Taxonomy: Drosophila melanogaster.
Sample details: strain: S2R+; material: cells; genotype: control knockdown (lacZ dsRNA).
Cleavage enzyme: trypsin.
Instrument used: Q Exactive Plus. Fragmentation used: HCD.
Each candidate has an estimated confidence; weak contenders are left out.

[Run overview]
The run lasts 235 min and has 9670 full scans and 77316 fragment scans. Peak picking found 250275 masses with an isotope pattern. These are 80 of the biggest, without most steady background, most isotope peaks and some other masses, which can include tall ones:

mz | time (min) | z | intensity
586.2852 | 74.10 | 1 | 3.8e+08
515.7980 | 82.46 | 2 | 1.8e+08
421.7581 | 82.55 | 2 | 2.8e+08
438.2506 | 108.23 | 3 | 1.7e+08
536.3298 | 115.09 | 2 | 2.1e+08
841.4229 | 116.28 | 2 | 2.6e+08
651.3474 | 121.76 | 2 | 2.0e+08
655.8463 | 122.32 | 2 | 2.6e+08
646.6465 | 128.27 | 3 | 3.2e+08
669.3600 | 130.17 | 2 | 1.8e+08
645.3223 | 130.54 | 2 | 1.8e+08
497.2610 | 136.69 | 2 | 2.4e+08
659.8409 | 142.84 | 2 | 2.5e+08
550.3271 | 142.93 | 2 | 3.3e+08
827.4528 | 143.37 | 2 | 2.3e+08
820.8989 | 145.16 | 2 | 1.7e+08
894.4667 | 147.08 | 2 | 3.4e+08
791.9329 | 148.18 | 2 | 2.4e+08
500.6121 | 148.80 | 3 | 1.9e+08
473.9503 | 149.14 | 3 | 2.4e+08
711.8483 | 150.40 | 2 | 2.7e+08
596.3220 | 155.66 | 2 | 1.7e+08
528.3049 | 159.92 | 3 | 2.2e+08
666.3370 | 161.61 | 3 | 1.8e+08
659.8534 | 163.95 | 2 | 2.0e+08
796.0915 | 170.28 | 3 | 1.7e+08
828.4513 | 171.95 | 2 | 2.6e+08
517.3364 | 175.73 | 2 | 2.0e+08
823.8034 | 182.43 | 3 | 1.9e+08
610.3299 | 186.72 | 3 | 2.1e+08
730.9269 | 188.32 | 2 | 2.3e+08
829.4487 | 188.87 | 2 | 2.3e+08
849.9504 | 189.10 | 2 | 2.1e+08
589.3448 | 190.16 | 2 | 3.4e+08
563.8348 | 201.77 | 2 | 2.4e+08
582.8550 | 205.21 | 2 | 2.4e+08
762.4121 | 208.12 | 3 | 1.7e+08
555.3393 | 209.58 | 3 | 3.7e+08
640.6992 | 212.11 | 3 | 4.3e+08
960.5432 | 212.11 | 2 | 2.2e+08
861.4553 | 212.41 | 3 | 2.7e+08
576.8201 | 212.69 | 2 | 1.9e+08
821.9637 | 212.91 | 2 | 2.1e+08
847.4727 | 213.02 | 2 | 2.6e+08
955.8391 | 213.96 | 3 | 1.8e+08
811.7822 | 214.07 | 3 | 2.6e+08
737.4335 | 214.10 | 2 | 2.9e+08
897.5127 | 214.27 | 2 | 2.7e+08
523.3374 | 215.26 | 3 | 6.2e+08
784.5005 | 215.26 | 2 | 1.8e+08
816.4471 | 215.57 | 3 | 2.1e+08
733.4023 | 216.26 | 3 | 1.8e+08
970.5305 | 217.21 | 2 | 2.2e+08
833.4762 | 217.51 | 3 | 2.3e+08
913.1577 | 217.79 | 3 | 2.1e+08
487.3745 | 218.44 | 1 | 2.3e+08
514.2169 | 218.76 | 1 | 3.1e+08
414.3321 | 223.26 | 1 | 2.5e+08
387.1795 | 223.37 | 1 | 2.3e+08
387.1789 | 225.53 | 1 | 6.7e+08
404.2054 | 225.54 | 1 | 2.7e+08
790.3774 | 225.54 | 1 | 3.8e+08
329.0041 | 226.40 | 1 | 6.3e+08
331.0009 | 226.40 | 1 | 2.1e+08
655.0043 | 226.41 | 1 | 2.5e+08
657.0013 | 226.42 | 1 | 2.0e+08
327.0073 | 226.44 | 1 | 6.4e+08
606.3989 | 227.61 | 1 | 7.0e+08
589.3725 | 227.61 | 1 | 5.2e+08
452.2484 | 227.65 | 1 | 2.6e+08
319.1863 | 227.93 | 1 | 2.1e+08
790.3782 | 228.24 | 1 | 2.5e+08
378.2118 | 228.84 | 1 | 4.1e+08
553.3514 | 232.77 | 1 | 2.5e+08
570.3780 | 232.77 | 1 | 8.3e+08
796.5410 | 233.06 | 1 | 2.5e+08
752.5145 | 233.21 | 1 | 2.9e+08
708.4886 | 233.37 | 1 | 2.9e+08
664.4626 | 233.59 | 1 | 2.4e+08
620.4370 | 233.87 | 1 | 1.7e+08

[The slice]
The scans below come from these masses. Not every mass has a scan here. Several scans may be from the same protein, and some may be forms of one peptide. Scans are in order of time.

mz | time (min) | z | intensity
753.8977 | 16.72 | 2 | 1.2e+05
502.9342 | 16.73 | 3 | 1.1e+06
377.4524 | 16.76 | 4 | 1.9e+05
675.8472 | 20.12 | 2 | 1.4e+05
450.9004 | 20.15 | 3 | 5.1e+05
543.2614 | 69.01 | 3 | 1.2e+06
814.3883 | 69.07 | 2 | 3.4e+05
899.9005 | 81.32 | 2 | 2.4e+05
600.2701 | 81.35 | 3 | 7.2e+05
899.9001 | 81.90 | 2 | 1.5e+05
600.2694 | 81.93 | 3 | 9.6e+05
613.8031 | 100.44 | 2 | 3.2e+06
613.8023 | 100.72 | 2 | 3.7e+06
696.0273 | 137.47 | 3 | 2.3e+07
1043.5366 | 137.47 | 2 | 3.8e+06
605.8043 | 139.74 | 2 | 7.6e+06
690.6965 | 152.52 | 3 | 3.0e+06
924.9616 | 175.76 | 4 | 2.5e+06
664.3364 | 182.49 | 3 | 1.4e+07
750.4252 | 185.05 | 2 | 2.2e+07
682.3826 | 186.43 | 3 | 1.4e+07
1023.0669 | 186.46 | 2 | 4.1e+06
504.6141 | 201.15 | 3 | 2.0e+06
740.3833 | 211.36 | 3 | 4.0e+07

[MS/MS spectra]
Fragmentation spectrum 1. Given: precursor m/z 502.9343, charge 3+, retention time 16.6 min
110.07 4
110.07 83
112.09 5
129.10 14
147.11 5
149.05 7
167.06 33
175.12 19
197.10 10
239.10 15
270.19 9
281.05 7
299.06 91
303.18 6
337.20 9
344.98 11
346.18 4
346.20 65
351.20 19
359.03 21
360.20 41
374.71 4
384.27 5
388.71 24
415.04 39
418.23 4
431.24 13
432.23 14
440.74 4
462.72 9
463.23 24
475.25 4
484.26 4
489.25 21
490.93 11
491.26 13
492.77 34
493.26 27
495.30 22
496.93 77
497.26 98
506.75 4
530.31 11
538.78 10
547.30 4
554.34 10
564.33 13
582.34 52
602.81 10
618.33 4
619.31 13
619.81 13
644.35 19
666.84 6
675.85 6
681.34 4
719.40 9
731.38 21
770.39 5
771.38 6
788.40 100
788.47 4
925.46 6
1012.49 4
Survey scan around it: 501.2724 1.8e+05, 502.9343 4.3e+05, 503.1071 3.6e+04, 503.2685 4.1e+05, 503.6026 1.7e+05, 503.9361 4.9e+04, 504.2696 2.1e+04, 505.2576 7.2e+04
Proposed peptides:
1) RLPQSHGSNVQQR, 0.99
Peak labels: y7 at 788.40, precursor-NH3^3 at 497.26, imm H at 110.07, precursor-H2O^3 at 496.93, b5 at 582.34, b6^2 at 360.20, y8^2 at 463.23, b7^2 at 388.71, b4 at 495.30, b9^2 at 489.25, y6 at 731.38, y5 at 644.35, y1 at 175.12, b6-H2O^2 at 351.20, b8^2 at 432.23, y11^2 iso1 at 619.81, y3 at 431.24, y11^2 at 619.31, b5-H2O at 564.33, y4 at 530.31, b10^2 at 538.78, a5 at 554.34, b11^2 at 602.81, b2 at 270.19, b6 at 719.40, y2 at 303.18, y7-NH3 at 771.38, y8 at 925.46, b12^2 at 666.84, y12^2 at 675.85, y7-H2O at 770.39, imm R-NH3 at 112.09, y9^2 at 506.75, y9 at 1012.49

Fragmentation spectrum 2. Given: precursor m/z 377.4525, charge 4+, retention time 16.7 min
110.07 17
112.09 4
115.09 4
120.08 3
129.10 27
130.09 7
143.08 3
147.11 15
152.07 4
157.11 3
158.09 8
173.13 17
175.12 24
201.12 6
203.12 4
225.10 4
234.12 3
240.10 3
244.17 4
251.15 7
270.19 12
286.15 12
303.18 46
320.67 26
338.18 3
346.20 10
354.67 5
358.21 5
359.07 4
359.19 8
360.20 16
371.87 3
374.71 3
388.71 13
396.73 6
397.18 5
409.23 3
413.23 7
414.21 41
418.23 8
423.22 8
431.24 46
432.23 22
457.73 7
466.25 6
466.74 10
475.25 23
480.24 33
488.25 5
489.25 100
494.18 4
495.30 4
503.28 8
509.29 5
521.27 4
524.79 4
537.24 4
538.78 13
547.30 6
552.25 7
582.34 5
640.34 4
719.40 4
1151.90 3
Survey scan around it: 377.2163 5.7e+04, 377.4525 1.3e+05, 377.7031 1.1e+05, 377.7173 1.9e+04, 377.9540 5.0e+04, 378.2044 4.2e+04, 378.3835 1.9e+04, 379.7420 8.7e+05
Same neutral mass as scan 1, at another charge and at about the same time. Shared peaks include that scan's b6^2, b7^2, b8^2, b9^2, b10^2, y1, y2 and y3.
Proposed peptides:
1) RLPQSHGSNVQQR, 0.99
Peak labels: b9^2 at 489.25, y3 at 431.24, y2 at 303.18, y3-NH3 at 414.21, b9-H2O^2 at 480.24, y1 at 175.12, b8^2 at 432.23, imm H at 110.07, b6^2 at 360.20, b7^2 at 388.71, b10^2 at 538.78, b2 at 270.19, y2-NH3 at 286.15, b8-H2O^2 at 423.22, y1-NH3 at 158.09, y3-H2O at 413.23, b5 at 582.34, b4 at 495.30, b6 at 719.40, int. SH at 225.10, imm R-NH3 at 112.09, y1-H2O at 157.11

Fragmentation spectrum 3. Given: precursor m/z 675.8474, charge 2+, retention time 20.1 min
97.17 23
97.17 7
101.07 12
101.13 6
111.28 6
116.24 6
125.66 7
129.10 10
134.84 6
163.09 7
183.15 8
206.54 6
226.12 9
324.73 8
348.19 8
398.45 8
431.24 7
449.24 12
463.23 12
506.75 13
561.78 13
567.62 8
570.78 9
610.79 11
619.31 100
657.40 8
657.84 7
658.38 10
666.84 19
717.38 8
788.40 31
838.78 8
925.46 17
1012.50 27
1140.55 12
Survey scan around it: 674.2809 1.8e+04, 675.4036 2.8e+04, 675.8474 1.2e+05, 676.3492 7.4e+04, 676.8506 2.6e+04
Against scan 1, the neutral mass is about 156.10 Da lighter. The peaks in common include scan 1's y3, y7, y8, y8^2, y9, y9^2 and y11^2.
Proposed peptides:
1) LPQSHGSNVQQR, 0.99
Peak labels: y11^2 at 619.31, y7 at 788.40, y9 at 1012.50, precursor-H2O^2 at 666.84, y8 at 925.46, y9^2 at 506.75, y10-H2O^2 at 561.78, y8^2 at 463.23, y10 at 1140.55, imm Q at 101.07, y11-NH3^2 at 610.79, int. PQ at 226.12, y10^2 at 570.78, a2 at 183.15, y3 at 431.24

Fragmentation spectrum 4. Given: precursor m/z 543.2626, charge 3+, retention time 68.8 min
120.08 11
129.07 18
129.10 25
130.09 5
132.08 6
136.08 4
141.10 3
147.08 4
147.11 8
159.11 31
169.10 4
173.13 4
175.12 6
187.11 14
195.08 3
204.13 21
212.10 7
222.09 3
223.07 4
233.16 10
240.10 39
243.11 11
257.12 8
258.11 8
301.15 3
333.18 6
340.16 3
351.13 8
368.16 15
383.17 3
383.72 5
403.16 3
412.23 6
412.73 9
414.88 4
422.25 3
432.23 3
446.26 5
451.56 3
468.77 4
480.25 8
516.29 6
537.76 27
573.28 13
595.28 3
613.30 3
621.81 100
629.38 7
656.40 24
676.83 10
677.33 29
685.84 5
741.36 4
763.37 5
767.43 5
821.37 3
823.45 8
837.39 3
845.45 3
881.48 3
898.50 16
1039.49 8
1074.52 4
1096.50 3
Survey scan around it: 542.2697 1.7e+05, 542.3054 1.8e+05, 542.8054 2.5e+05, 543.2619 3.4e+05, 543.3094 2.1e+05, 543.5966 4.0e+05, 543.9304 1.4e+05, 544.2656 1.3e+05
Proposed peptides:
1) EQQPAPRPEDFEGK, 0.99
Peak labels: y11^2 at 621.81, b2-H2O at 240.10, y12-NH3^2 at 677.33, y9^2 at 537.76, y1-H2O at 129.10, y2 at 204.13, b3-H2O at 368.16, y2-NH3 at 187.11, y10^2 at 573.28, imm F at 120.08, y12-H2O^2 at 676.83, y4 at 480.25, y1 at 147.11, b2 at 258.11, int. QQ at 257.12, y3 at 333.18, y12^2 at 685.84, y1-NH3 at 130.09, y11^3 at 414.88, y9 at 1074.52, int. PA at 169.10, y13-NH3^2 at 741.36, y5 at 595.28, y7 at 821.37, int. PA-CO at 141.10, int. PAPR at 422.25, y11-NH3^2 at 613.30

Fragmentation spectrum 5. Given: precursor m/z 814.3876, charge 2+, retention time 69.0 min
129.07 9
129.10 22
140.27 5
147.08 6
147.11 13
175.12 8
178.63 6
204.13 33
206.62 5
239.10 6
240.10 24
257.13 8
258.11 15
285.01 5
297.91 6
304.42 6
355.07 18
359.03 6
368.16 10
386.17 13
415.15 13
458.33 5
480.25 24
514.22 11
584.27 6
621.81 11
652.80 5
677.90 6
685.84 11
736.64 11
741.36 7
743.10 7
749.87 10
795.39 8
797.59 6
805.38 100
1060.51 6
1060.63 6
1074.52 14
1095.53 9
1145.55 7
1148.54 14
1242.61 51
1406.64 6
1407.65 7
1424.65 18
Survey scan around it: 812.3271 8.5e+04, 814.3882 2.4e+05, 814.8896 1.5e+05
The same neutral mass as scan 4, at another charge and at about the same time. The peaks in common include scan 4's b2, y1, y2, y4, y9, y11^2 and y12^2.
Proposed peptides:
1) EQQPAPRPEDFEGK, 0.99
Peak labels: precursor-H2O^2 at 805.38, y11 at 1242.61, y2 at 204.13, y4 at 480.25, b2-H2O at 240.10, y1-H2O at 129.10, b12 at 1424.65, b2 at 258.11, y9 at 1074.52, b10 at 1148.54, y1 at 147.11, b3 at 386.17, y11^2 at 621.81, y12^2 at 685.84, b3-H2O at 368.16, y13^2 at 749.87, int. QQ at 257.13, b12-H2O iso1 at 1407.65, y13-NH3^2 at 741.36, y10 at 1145.55, b12-H2O at 1406.64

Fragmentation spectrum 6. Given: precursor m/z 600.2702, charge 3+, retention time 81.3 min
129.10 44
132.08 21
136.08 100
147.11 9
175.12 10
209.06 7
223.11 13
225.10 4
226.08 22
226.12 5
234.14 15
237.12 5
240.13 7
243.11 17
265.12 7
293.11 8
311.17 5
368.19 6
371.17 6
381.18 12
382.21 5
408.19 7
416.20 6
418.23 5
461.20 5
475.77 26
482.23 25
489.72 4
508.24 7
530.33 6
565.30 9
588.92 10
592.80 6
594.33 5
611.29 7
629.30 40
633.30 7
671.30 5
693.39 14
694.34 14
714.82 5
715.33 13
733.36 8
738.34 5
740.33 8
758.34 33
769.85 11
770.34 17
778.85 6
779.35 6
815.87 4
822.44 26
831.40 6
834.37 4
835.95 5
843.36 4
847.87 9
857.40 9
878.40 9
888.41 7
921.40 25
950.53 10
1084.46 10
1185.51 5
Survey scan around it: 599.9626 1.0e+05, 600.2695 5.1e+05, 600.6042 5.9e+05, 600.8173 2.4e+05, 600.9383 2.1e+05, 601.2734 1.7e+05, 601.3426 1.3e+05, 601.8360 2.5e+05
Proposed peptides:
1) NQQDKTYYEFTM[Oxidation]SK, 0.99
Peak labels: imm Y at 136.08, y1-H2O at 129.10, y5 at 629.30, y6 at 758.34, y4 at 482.23, y7 at 921.40, b2-NH3 at 226.08, y12-NH3^2 at 770.34, b2 at 243.11, y2 at 234.14, y6-CH4SO at 694.34, b6 at 715.33, y3 at 381.18, y12-H2O^2 at 769.85, y8 at 1084.46, y1 at 147.11, b7 at 878.40, y5-CH4SO at 565.30, y7-CH4SO at 857.40, int. YE at 293.11, y6-H2O at 740.33, int. TY at 265.12, int. DKTY at 508.24, y5-H2O at 611.29, b3 at 371.17, y12^2 iso1 at 779.35, y12^2 at 778.85, y9 at 1185.51, y4-CH4SO at 418.23, y7^2 at 461.20, int. TY-CO at 237.12, y11^2 at 714.82, y13-NH3^2 at 834.37, b2-H2O at 225.10

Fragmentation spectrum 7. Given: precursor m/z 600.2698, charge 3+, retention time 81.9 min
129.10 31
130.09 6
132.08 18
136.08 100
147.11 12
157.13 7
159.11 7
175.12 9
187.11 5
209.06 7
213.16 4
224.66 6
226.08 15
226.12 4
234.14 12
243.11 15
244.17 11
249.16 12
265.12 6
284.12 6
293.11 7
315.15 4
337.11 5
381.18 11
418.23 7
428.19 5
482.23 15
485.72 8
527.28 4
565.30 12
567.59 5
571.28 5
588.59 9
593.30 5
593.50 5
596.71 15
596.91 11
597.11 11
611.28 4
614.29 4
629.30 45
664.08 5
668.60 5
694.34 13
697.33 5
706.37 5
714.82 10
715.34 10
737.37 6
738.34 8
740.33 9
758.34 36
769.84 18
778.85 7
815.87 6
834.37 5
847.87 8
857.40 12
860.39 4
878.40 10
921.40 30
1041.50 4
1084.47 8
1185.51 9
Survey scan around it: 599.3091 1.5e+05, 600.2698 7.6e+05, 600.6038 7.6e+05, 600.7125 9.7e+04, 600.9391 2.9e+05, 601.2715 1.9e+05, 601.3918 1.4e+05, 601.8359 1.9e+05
Same precursor as scan 6. Shared peaks include scan 6's y4, y5, y6, y7, y8, y9, y11^2 and y12^2.
Proposed peptides:
1) NQQDKTYYEFTM[Oxidation]SK, 0.99
Peak labels: imm Y at 136.08, y5 at 629.30, y6 at 758.34, y1-H2O at 129.10, y7 at 921.40, y12-H2O^2 at 769.84, b2 at 243.11, y4 at 482.23, b2-NH3 at 226.08, y6-CH4SO at 694.34, y5-CH4SO at 565.30, y7-CH4SO at 857.40, y2 at 234.14, y1 at 147.11, y3 at 381.18, b7 at 878.40, b6 at 715.34, y11^2 at 714.82, y6-H2O at 740.33, y9 at 1185.51, y8 at 1084.47, y12^2 at 778.85, y4-CH4SO at 418.23, int. YE at 293.11, int. TY at 265.12, y1-NH3 at 130.09, b6-H2O at 697.33, y13-NH3^2 at 834.37, b5 at 614.29, y5^2 at 315.15, b7-H2O at 860.39, y5-H2O at 611.28

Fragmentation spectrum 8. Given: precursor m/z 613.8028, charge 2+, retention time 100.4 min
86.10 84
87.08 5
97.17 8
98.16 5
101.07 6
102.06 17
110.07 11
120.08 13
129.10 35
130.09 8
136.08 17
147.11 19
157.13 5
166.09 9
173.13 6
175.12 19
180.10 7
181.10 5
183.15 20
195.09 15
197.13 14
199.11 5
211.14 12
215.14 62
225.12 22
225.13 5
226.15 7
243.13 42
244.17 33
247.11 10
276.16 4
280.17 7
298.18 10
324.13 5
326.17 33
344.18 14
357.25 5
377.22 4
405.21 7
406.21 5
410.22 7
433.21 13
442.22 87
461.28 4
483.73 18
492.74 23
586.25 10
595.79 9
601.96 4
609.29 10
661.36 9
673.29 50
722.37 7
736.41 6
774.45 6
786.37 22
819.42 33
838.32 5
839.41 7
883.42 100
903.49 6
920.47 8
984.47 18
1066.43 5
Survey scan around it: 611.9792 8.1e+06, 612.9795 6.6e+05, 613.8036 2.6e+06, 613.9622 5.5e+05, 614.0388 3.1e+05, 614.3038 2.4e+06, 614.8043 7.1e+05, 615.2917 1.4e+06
Proposed peptides:
1) ELTPLSYM[Oxidation]EK, 0.99
Peak labels: y7 at 883.42, y7^2 at 442.22, imm L/I at 86.10, a2 at 215.14, y5 at 673.29, b2 at 243.13, y1-H2O at 129.10, b3-H2O at 326.17, y7-CH4SO at 819.42, y8^2 at 492.74, y6 at 786.37, b2-H2O at 225.12, int. PL-CO at 183.15, y1 at 147.11, y8-H2O^2 at 483.73, y8 at 984.47, imm Y at 136.08, a1 at 102.06, b3 at 344.18, y7-H2O^2 at 433.21, int. PL at 211.14, y5-CH4SO at 609.29, int. PLS at 298.18, y4 at 586.25, y8-CH4SO at 920.47, y1-NH3 at 130.09, y6-CH4SO at 722.37, int. PLS-H2O at 280.17, y7-CH4SO^2 at 410.22, int. TP-H2O at 181.10, int. TP at 199.11, y2 at 276.16

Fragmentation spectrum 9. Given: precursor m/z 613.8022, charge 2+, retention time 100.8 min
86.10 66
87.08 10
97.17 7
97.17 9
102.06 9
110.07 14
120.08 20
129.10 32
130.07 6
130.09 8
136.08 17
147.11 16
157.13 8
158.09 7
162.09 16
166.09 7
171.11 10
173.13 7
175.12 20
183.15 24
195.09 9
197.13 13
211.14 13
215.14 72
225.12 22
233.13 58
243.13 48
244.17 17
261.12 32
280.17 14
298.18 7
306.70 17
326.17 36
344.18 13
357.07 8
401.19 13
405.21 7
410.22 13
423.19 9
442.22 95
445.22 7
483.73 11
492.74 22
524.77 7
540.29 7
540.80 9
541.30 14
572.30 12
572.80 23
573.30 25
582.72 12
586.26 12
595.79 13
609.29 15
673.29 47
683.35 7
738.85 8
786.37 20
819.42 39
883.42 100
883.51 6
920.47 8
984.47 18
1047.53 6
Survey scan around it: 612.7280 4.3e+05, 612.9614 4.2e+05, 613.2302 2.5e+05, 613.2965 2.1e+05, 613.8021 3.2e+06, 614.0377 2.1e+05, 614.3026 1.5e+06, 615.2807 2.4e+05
Same precursor as scan 8 and at about the same time. The peaks in common include scan 8's y1, y4, y5, y6, y7, y7^2, y8 and y8^2.
Proposed peptides:
1) ELTPLSYM[Oxidation]EK, 0.99
Peak labels: y7 at 883.42, y7^2 at 442.22, a2 at 215.14, imm L/I at 86.10, b2 at 243.13, y5 at 673.29, y7-CH4SO at 819.42, b3-H2O at 326.17, y1-H2O at 129.10, int. PL-CO at 183.15, b2-H2O at 225.12, y8^2 at 492.74, y6 at 786.37, y8 at 984.47, imm Y at 136.08, y1 at 147.11, y5-CH4SO at 609.29, int. PLS-H2O at 280.17, b3 at 344.18, y7-CH4SO^2 at 410.22, int. PL at 211.14, y4 at 586.26, y8-H2O^2 at 483.73, a1 at 102.06, y3 at 423.19, y1-NH3 at 130.09, int. PLS at 298.18

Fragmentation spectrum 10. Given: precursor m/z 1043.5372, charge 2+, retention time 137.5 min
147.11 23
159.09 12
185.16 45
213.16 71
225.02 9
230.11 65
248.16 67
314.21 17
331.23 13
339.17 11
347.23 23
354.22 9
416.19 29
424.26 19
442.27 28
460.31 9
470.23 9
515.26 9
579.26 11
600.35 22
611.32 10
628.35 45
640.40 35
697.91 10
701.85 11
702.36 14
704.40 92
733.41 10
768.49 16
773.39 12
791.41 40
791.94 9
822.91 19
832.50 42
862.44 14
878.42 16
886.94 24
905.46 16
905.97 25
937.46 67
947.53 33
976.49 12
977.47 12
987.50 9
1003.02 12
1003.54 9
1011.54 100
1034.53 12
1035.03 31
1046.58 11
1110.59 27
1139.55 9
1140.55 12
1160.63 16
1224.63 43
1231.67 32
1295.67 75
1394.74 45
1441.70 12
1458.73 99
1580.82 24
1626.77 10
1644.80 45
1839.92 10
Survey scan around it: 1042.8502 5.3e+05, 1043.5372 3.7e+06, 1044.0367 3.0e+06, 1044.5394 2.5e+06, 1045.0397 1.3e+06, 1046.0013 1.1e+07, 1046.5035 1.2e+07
Proposed peptides:
1) IVTQWYANYDKPM[Oxidation]LVTK, 0.99
Peak labels: precursor-CH4SO^2 at 1011.54, y12 at 1458.73, y6 at 704.40, y11 at 1295.67, b2 at 213.16, y15^2 at 937.46, y2 at 248.16, int. TQ at 230.11, b5 at 628.35, y12-CH4SO at 1394.74, y13 at 1644.80, a2 at 185.16, y10 at 1224.63, y7 at 832.50, b6 at 791.41, y6-CH4SO at 640.40, y8 at 947.53, y11-CH4SO at 1231.67, precursor-NH3^2 at 1035.03, int. TQW at 416.19, b4 at 442.27, y9 at 1110.59, y15-CH4SO^2 iso1 at 905.97, y14^2 at 886.94, y13-CH4SO at 1580.82, y1 at 147.11, y3 at 347.23, a5 at 600.35, y13^2 at 822.91, b4-H2O at 424.26, b3 at 314.21, y10-CH4SO at 1160.63, y15-CH4SO^2 at 905.46, y7-CH4SO at 768.49, y14-NH3^2 at 878.42, b7 at 862.44, b9 iso1 at 1140.55, b6-H2O at 773.39, precursor-H2O^2 at 1034.53, imm W at 159.09, b8 at 976.49, y12-NH3 at 1441.70, int. TQWY at 579.26, y9-CH4SO at 1046.58, b5-NH3 at 611.32, b13 at 1626.77, y4 at 460.31, b9 at 1139.55, int. VTQW at 515.26

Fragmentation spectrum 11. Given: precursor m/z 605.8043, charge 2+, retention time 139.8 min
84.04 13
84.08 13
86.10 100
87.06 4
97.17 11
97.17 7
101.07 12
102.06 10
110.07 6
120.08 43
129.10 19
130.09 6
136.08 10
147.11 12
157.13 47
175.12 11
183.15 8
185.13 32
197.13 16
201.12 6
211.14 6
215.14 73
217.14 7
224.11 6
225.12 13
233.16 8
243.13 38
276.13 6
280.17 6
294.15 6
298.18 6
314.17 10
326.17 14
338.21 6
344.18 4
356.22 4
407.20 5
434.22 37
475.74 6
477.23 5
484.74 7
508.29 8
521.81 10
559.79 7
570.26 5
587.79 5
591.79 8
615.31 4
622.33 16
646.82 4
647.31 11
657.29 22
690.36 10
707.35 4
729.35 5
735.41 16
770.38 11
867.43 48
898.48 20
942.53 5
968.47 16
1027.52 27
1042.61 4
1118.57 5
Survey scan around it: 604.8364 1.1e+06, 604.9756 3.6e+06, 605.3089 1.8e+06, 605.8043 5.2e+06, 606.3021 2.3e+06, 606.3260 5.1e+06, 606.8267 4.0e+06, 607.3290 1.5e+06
Relative to scan 9, this peptide measures about 16.00 Da lighter. Shared peaks include scan 9's b2, b3 and y1. Moved by the same mass: scan 9's y3 to 407.20, y4 to 570.26, y5 to 657.29, y6 to 770.38, y7 to 867.43.
Proposed peptides:
1) ELTPLSYMEK, 0.99
Peak labels: imm L/I at 86.10, a2 at 215.14, y7 at 867.43, b2 at 243.13, y7^2 at 434.22, y5 at 657.29, y1-H2O at 129.10, y8 at 968.47, b3-H2O at 326.17, b2-H2O at 225.12, imm K-NH3 at 84.08, imm E-H2O at 84.04, y1 at 147.11, y6 at 770.38, a1 at 102.06, imm Y at 136.08, int. PL-CO at 183.15, y8^2 at 484.74, y1-NH3 at 130.09, int. PL at 211.14, int. PLS-H2O at 280.17, y8-H2O^2 at 475.74, int. PLS at 298.18, int. LS at 201.12, y4 at 570.26, y3 at 407.20, b3 at 344.18
Probable co-eluting peptide: AIEYLNGYLR/2 at m/z 606.32, with y1 at 175.12, b2 at 185.13, b3 at 314.17, b4 at 477.23, y4 at 508.29, y5 at 622.33, y6 at 735.41, y7 at 898.48, y8 at 1027.52

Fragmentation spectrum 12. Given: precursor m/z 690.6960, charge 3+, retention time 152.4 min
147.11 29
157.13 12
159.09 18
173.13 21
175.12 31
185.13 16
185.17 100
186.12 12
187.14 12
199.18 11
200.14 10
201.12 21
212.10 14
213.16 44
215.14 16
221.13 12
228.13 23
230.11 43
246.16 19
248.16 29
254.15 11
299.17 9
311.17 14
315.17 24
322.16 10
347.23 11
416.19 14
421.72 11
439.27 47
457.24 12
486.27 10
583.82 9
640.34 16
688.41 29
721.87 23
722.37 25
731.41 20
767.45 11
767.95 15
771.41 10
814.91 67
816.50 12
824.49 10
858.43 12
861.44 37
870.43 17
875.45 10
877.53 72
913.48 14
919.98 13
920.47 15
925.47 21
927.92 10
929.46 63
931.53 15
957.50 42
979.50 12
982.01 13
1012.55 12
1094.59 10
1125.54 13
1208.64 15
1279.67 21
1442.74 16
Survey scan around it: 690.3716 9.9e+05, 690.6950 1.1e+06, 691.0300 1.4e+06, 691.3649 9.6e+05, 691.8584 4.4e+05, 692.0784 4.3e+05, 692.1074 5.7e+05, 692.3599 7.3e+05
Against scan 10, this peptide measures about 15.99 Da lighter. Recurring here: scan 10's b2, y1, y2 and y3. Shifted by that mass: scan 10's y6 to 688.41, y7 to 816.50, y8 to 931.53, y9 to 1094.59, y10 to 1208.64.
Proposed peptides:
1) IVTQWYANYDKPMLVTK, 0.99
Peak labels: a2 at 185.17, y13^2 at 814.91, y15^2 at 929.46, b2 at 213.16, int. TQ at 230.11, y1 at 147.11, y2 at 248.16, y6 at 688.41, y12^2 iso1 at 722.37, y12^2 at 721.87, y11 at 1279.67, int. VT at 201.12, int. VT-CO at 173.13, imm W at 159.09, y14-NH3^2 at 870.43, y12 at 1442.74, y11^2 at 640.34, y15-H2O^2 at 920.47, y8 at 931.53, y10 at 1208.64, int. TQ-H2O at 212.10, int. TQW at 416.19, y7 at 816.50, y3 at 347.23, y9 at 1094.59

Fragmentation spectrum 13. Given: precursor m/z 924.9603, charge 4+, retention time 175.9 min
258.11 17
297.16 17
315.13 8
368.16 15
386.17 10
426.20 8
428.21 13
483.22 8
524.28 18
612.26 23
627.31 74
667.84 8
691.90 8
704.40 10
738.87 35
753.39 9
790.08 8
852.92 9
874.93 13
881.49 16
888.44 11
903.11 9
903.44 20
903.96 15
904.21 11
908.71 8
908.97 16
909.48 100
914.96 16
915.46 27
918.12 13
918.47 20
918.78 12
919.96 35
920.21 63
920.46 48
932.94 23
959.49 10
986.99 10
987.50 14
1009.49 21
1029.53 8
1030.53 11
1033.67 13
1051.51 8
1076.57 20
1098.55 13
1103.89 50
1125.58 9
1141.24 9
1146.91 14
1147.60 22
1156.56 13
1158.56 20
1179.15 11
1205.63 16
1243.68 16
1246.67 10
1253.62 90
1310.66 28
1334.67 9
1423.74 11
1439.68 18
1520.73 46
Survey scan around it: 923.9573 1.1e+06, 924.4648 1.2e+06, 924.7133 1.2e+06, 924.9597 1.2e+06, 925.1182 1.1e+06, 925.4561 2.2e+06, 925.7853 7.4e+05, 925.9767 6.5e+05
Proposed peptides:
1) EQQPAPRPEDFEGKIVTQWYANYDKPM[Oxidation]LVTK at M+2, 0.45
2) anything else, 0.55
Peak labels: precursor-NH3^4 at 920.21, y28^3 at 1103.89, precursor-NH3^4 iso1 at 920.46, precursor-H2O^4 at 919.96, b2 at 258.11, b3-H2O at 368.16, y16^2 iso1 at 987.50, y16^2 at 986.99, b3 at 386.17, y6 at 704.40, b15-H2O^2 at 852.92, b4 at 483.22

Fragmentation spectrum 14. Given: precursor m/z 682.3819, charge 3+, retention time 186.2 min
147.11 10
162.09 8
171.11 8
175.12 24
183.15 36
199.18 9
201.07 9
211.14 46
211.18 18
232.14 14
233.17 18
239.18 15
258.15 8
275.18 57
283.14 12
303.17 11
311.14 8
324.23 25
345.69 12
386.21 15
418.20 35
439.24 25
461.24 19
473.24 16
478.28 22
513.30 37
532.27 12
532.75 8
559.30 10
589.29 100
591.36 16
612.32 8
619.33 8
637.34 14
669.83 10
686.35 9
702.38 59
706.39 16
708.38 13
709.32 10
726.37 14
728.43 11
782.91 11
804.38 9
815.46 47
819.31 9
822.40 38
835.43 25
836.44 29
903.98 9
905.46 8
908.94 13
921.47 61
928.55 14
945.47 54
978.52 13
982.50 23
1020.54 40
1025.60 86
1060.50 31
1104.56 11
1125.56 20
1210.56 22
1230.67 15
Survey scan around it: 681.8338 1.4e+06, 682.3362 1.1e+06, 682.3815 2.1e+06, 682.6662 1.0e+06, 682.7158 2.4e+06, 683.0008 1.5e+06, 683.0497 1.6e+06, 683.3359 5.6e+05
Proposed peptides:
1) SKENSYLVVPLILGAGEQK, 0.99
Peak labels: y6 at 589.29, y10 at 1025.60, b8 at 921.47, y7 at 702.38, y8 at 815.46, int. PL at 211.14, b9 at 1020.54, b7 at 822.40, y10^2 at 513.30, int. PL-CO at 183.15, int. PLI at 324.23, y4 at 461.24, b11 at 1230.67, y9 at 928.55, y5 at 532.27, b6 at 709.32, y1 at 147.11, b10^2 at 559.30, b7-H2O at 804.38, y2-NH3 at 258.15, int. LG at 171.11
Probable co-eluting peptide: RNPAPTAQC[Nethylmaleimide]FEDIFVGR/3 at m/z 682.67, with y1 at 175.12, y2 at 232.14, b4 at 439.24, y4 at 478.28, y5 at 591.36, b6 at 637.34, y6 at 706.39, b7 at 708.38, y7 at 835.43, b8 at 836.44, y8 at 982.50, y9 at 1210.56

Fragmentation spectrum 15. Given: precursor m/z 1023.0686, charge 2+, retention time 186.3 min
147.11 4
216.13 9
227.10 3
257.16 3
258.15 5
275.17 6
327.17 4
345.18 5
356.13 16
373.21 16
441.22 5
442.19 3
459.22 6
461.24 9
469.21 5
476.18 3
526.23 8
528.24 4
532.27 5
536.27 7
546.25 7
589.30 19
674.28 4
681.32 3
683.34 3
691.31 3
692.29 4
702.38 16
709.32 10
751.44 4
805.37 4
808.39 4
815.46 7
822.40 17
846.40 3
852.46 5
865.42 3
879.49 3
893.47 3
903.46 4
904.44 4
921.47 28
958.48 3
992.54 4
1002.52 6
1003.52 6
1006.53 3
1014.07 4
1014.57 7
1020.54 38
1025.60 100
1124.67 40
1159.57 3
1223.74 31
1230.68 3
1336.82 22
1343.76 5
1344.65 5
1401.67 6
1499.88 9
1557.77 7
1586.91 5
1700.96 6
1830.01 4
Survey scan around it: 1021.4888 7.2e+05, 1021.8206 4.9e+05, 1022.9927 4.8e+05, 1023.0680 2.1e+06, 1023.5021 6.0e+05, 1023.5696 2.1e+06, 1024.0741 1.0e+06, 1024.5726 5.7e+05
Same neutral mass as scan 14, at another charge and at about the same time. Shared peaks include that scan's b11, y1, y4, y5, y6, y7, y8 and y10.
Proposed peptides:
1) SKENSYLVVPLILGAGEQK, 0.99
Peak labels: y10 at 1025.60, y11 at 1124.67, b9 at 1020.54, y12 at 1223.74, b8 at 921.47, y13 at 1336.82, y6 at 589.30, b7 at 822.40, y7 at 702.38, b6 at 709.32, y14 at 1499.88, b2 at 216.13, y4 at 461.24, y8 at 815.46, b5 at 546.25, precursor-H2O^2 iso1 at 1014.57, b4 at 459.22, y2 at 275.17, b9-NH3 at 1003.52, y16 at 1700.96, b9-H2O at 1002.52, y2-NH3 at 258.15, y15 at 1586.91, b3 at 345.18, b12 at 1343.76, y5 at 532.27, b6-NH3 at 692.29, y1 at 147.11, b5-H2O at 528.24, b3-H2O at 327.17, b8-NH3 at 904.44, y17 at 1830.01, b7-NH3 at 805.37, b8-H2O at 903.46, precursor-H2O^2 at 1014.07, a9 at 992.54, b6-H2O at 691.31, a8 at 893.47, b4-NH3 at 442.19, b11 at 1230.68, y2-H2O at 257.16, a6 at 681.32

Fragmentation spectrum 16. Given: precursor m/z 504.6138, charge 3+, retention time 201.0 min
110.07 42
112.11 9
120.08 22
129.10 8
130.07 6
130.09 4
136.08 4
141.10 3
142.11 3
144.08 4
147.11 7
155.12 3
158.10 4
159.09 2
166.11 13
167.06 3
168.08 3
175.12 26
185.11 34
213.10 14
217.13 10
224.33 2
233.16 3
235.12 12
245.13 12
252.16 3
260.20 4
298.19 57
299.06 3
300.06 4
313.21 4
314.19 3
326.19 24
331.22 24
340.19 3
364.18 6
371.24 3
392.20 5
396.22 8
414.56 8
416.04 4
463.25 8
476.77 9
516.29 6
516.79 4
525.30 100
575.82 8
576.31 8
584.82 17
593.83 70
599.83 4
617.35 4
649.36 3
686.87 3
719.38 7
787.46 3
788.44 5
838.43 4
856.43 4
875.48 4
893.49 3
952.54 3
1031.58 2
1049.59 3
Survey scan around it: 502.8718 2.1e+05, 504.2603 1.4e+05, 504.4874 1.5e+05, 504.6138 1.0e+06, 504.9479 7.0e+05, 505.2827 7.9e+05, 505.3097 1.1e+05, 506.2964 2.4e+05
Proposed peptides:
1) [Delta:H(2)C(2)]-IWHPFFVLDRR, 0.85
2) anything else, 0.15
Peak labels: y8^2 at 525.30, y9^2 at 593.83, a2 at 298.19, imm H at 110.07, y1 at 175.12, y2 at 331.22, b2 at 326.19, imm F at 120.08, y9-H2O^2 at 584.82, y2^2 at 166.11, int. PF at 245.13, int. HP at 235.12, int. PF-CO at 217.13, a1 at 112.11, y7^2 at 476.77, y9^3 at 396.22, b3 at 463.25, int. PFFVLD at 719.38, y8-H2O^2 at 516.29, int. PFF at 392.20, y6-NH3 at 788.44, y2-H2O at 313.21, y8-NH3^2 at 516.79, y6-H2O at 787.46, y2-NH3 at 314.19, y8 at 1049.59, y7 at 952.54, y10^2 at 686.87, imm W at 159.09, y8-H2O at 1031.58

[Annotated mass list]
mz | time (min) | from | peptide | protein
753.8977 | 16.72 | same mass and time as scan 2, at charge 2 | RLPQSHGSNVQQR | Dcr-2
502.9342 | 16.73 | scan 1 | RLPQSHGSNVQQR | Dcr-2
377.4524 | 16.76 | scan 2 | RLPQSHGSNVQQR | Dcr-2
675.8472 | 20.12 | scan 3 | LPQSHGSNVQQR | Dcr-2
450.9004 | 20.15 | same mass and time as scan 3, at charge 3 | LPQSHGSNVQQR | Dcr-2
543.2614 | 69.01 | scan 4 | EQQPAPRPEDFEGK | Dcr-2
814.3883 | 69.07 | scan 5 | EQQPAPRPEDFEGK | Dcr-2
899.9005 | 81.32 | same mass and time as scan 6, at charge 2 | NQQDKTYYEFTM[Oxidation]SK | Dcr-2
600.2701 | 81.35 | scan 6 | NQQDKTYYEFTM[Oxidation]SK | Dcr-2
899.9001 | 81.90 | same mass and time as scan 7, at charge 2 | NQQDKTYYEFTM[Oxidation]SK | Dcr-2
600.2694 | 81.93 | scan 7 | NQQDKTYYEFTM[Oxidation]SK | Dcr-2
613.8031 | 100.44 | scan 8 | ELTPLSYM[Oxidation]EK | Dcr-2
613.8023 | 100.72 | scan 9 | ELTPLSYM[Oxidation]EK | Dcr-2
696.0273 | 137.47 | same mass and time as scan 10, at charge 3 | IVTQWYANYDKPM[Oxidation]LVTK | Dcr-2
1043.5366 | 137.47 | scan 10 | IVTQWYANYDKPM[Oxidation]LVTK | Dcr-2
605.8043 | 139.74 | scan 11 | ELTPLSYMEK | Dcr-2
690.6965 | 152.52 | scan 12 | IVTQWYANYDKPMLVTK | Dcr-2
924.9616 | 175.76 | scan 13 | EQQPAPRPEDFEGKIVTQWYANYDKPM[Oxidation]LVTK at M+2 (only a guess) | Dcr-2, if the peptide is right
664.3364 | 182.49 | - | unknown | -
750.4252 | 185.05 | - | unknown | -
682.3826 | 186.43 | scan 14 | SKENSYLVVPLILGAGEQK | Dcr-2
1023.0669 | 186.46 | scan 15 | SKENSYLVVPLILGAGEQK | Dcr-2
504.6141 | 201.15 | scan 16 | [Delta:H(2)C(2)]-IWHPFFVLDRR | Dcr-2
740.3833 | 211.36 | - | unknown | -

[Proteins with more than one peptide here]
- Scans 1, 2, 3, 4, 5, 6, 7, 8, 9, 10, 11, 12, 14, 15 and 16: 8 peptides of Endoribonuclease Dcr-2 (Dcr-2, A1ZAW0). These scans cover residues 813-842, 854-897 and 901-924 of its 1722 residues. Scan 13 may belong here too.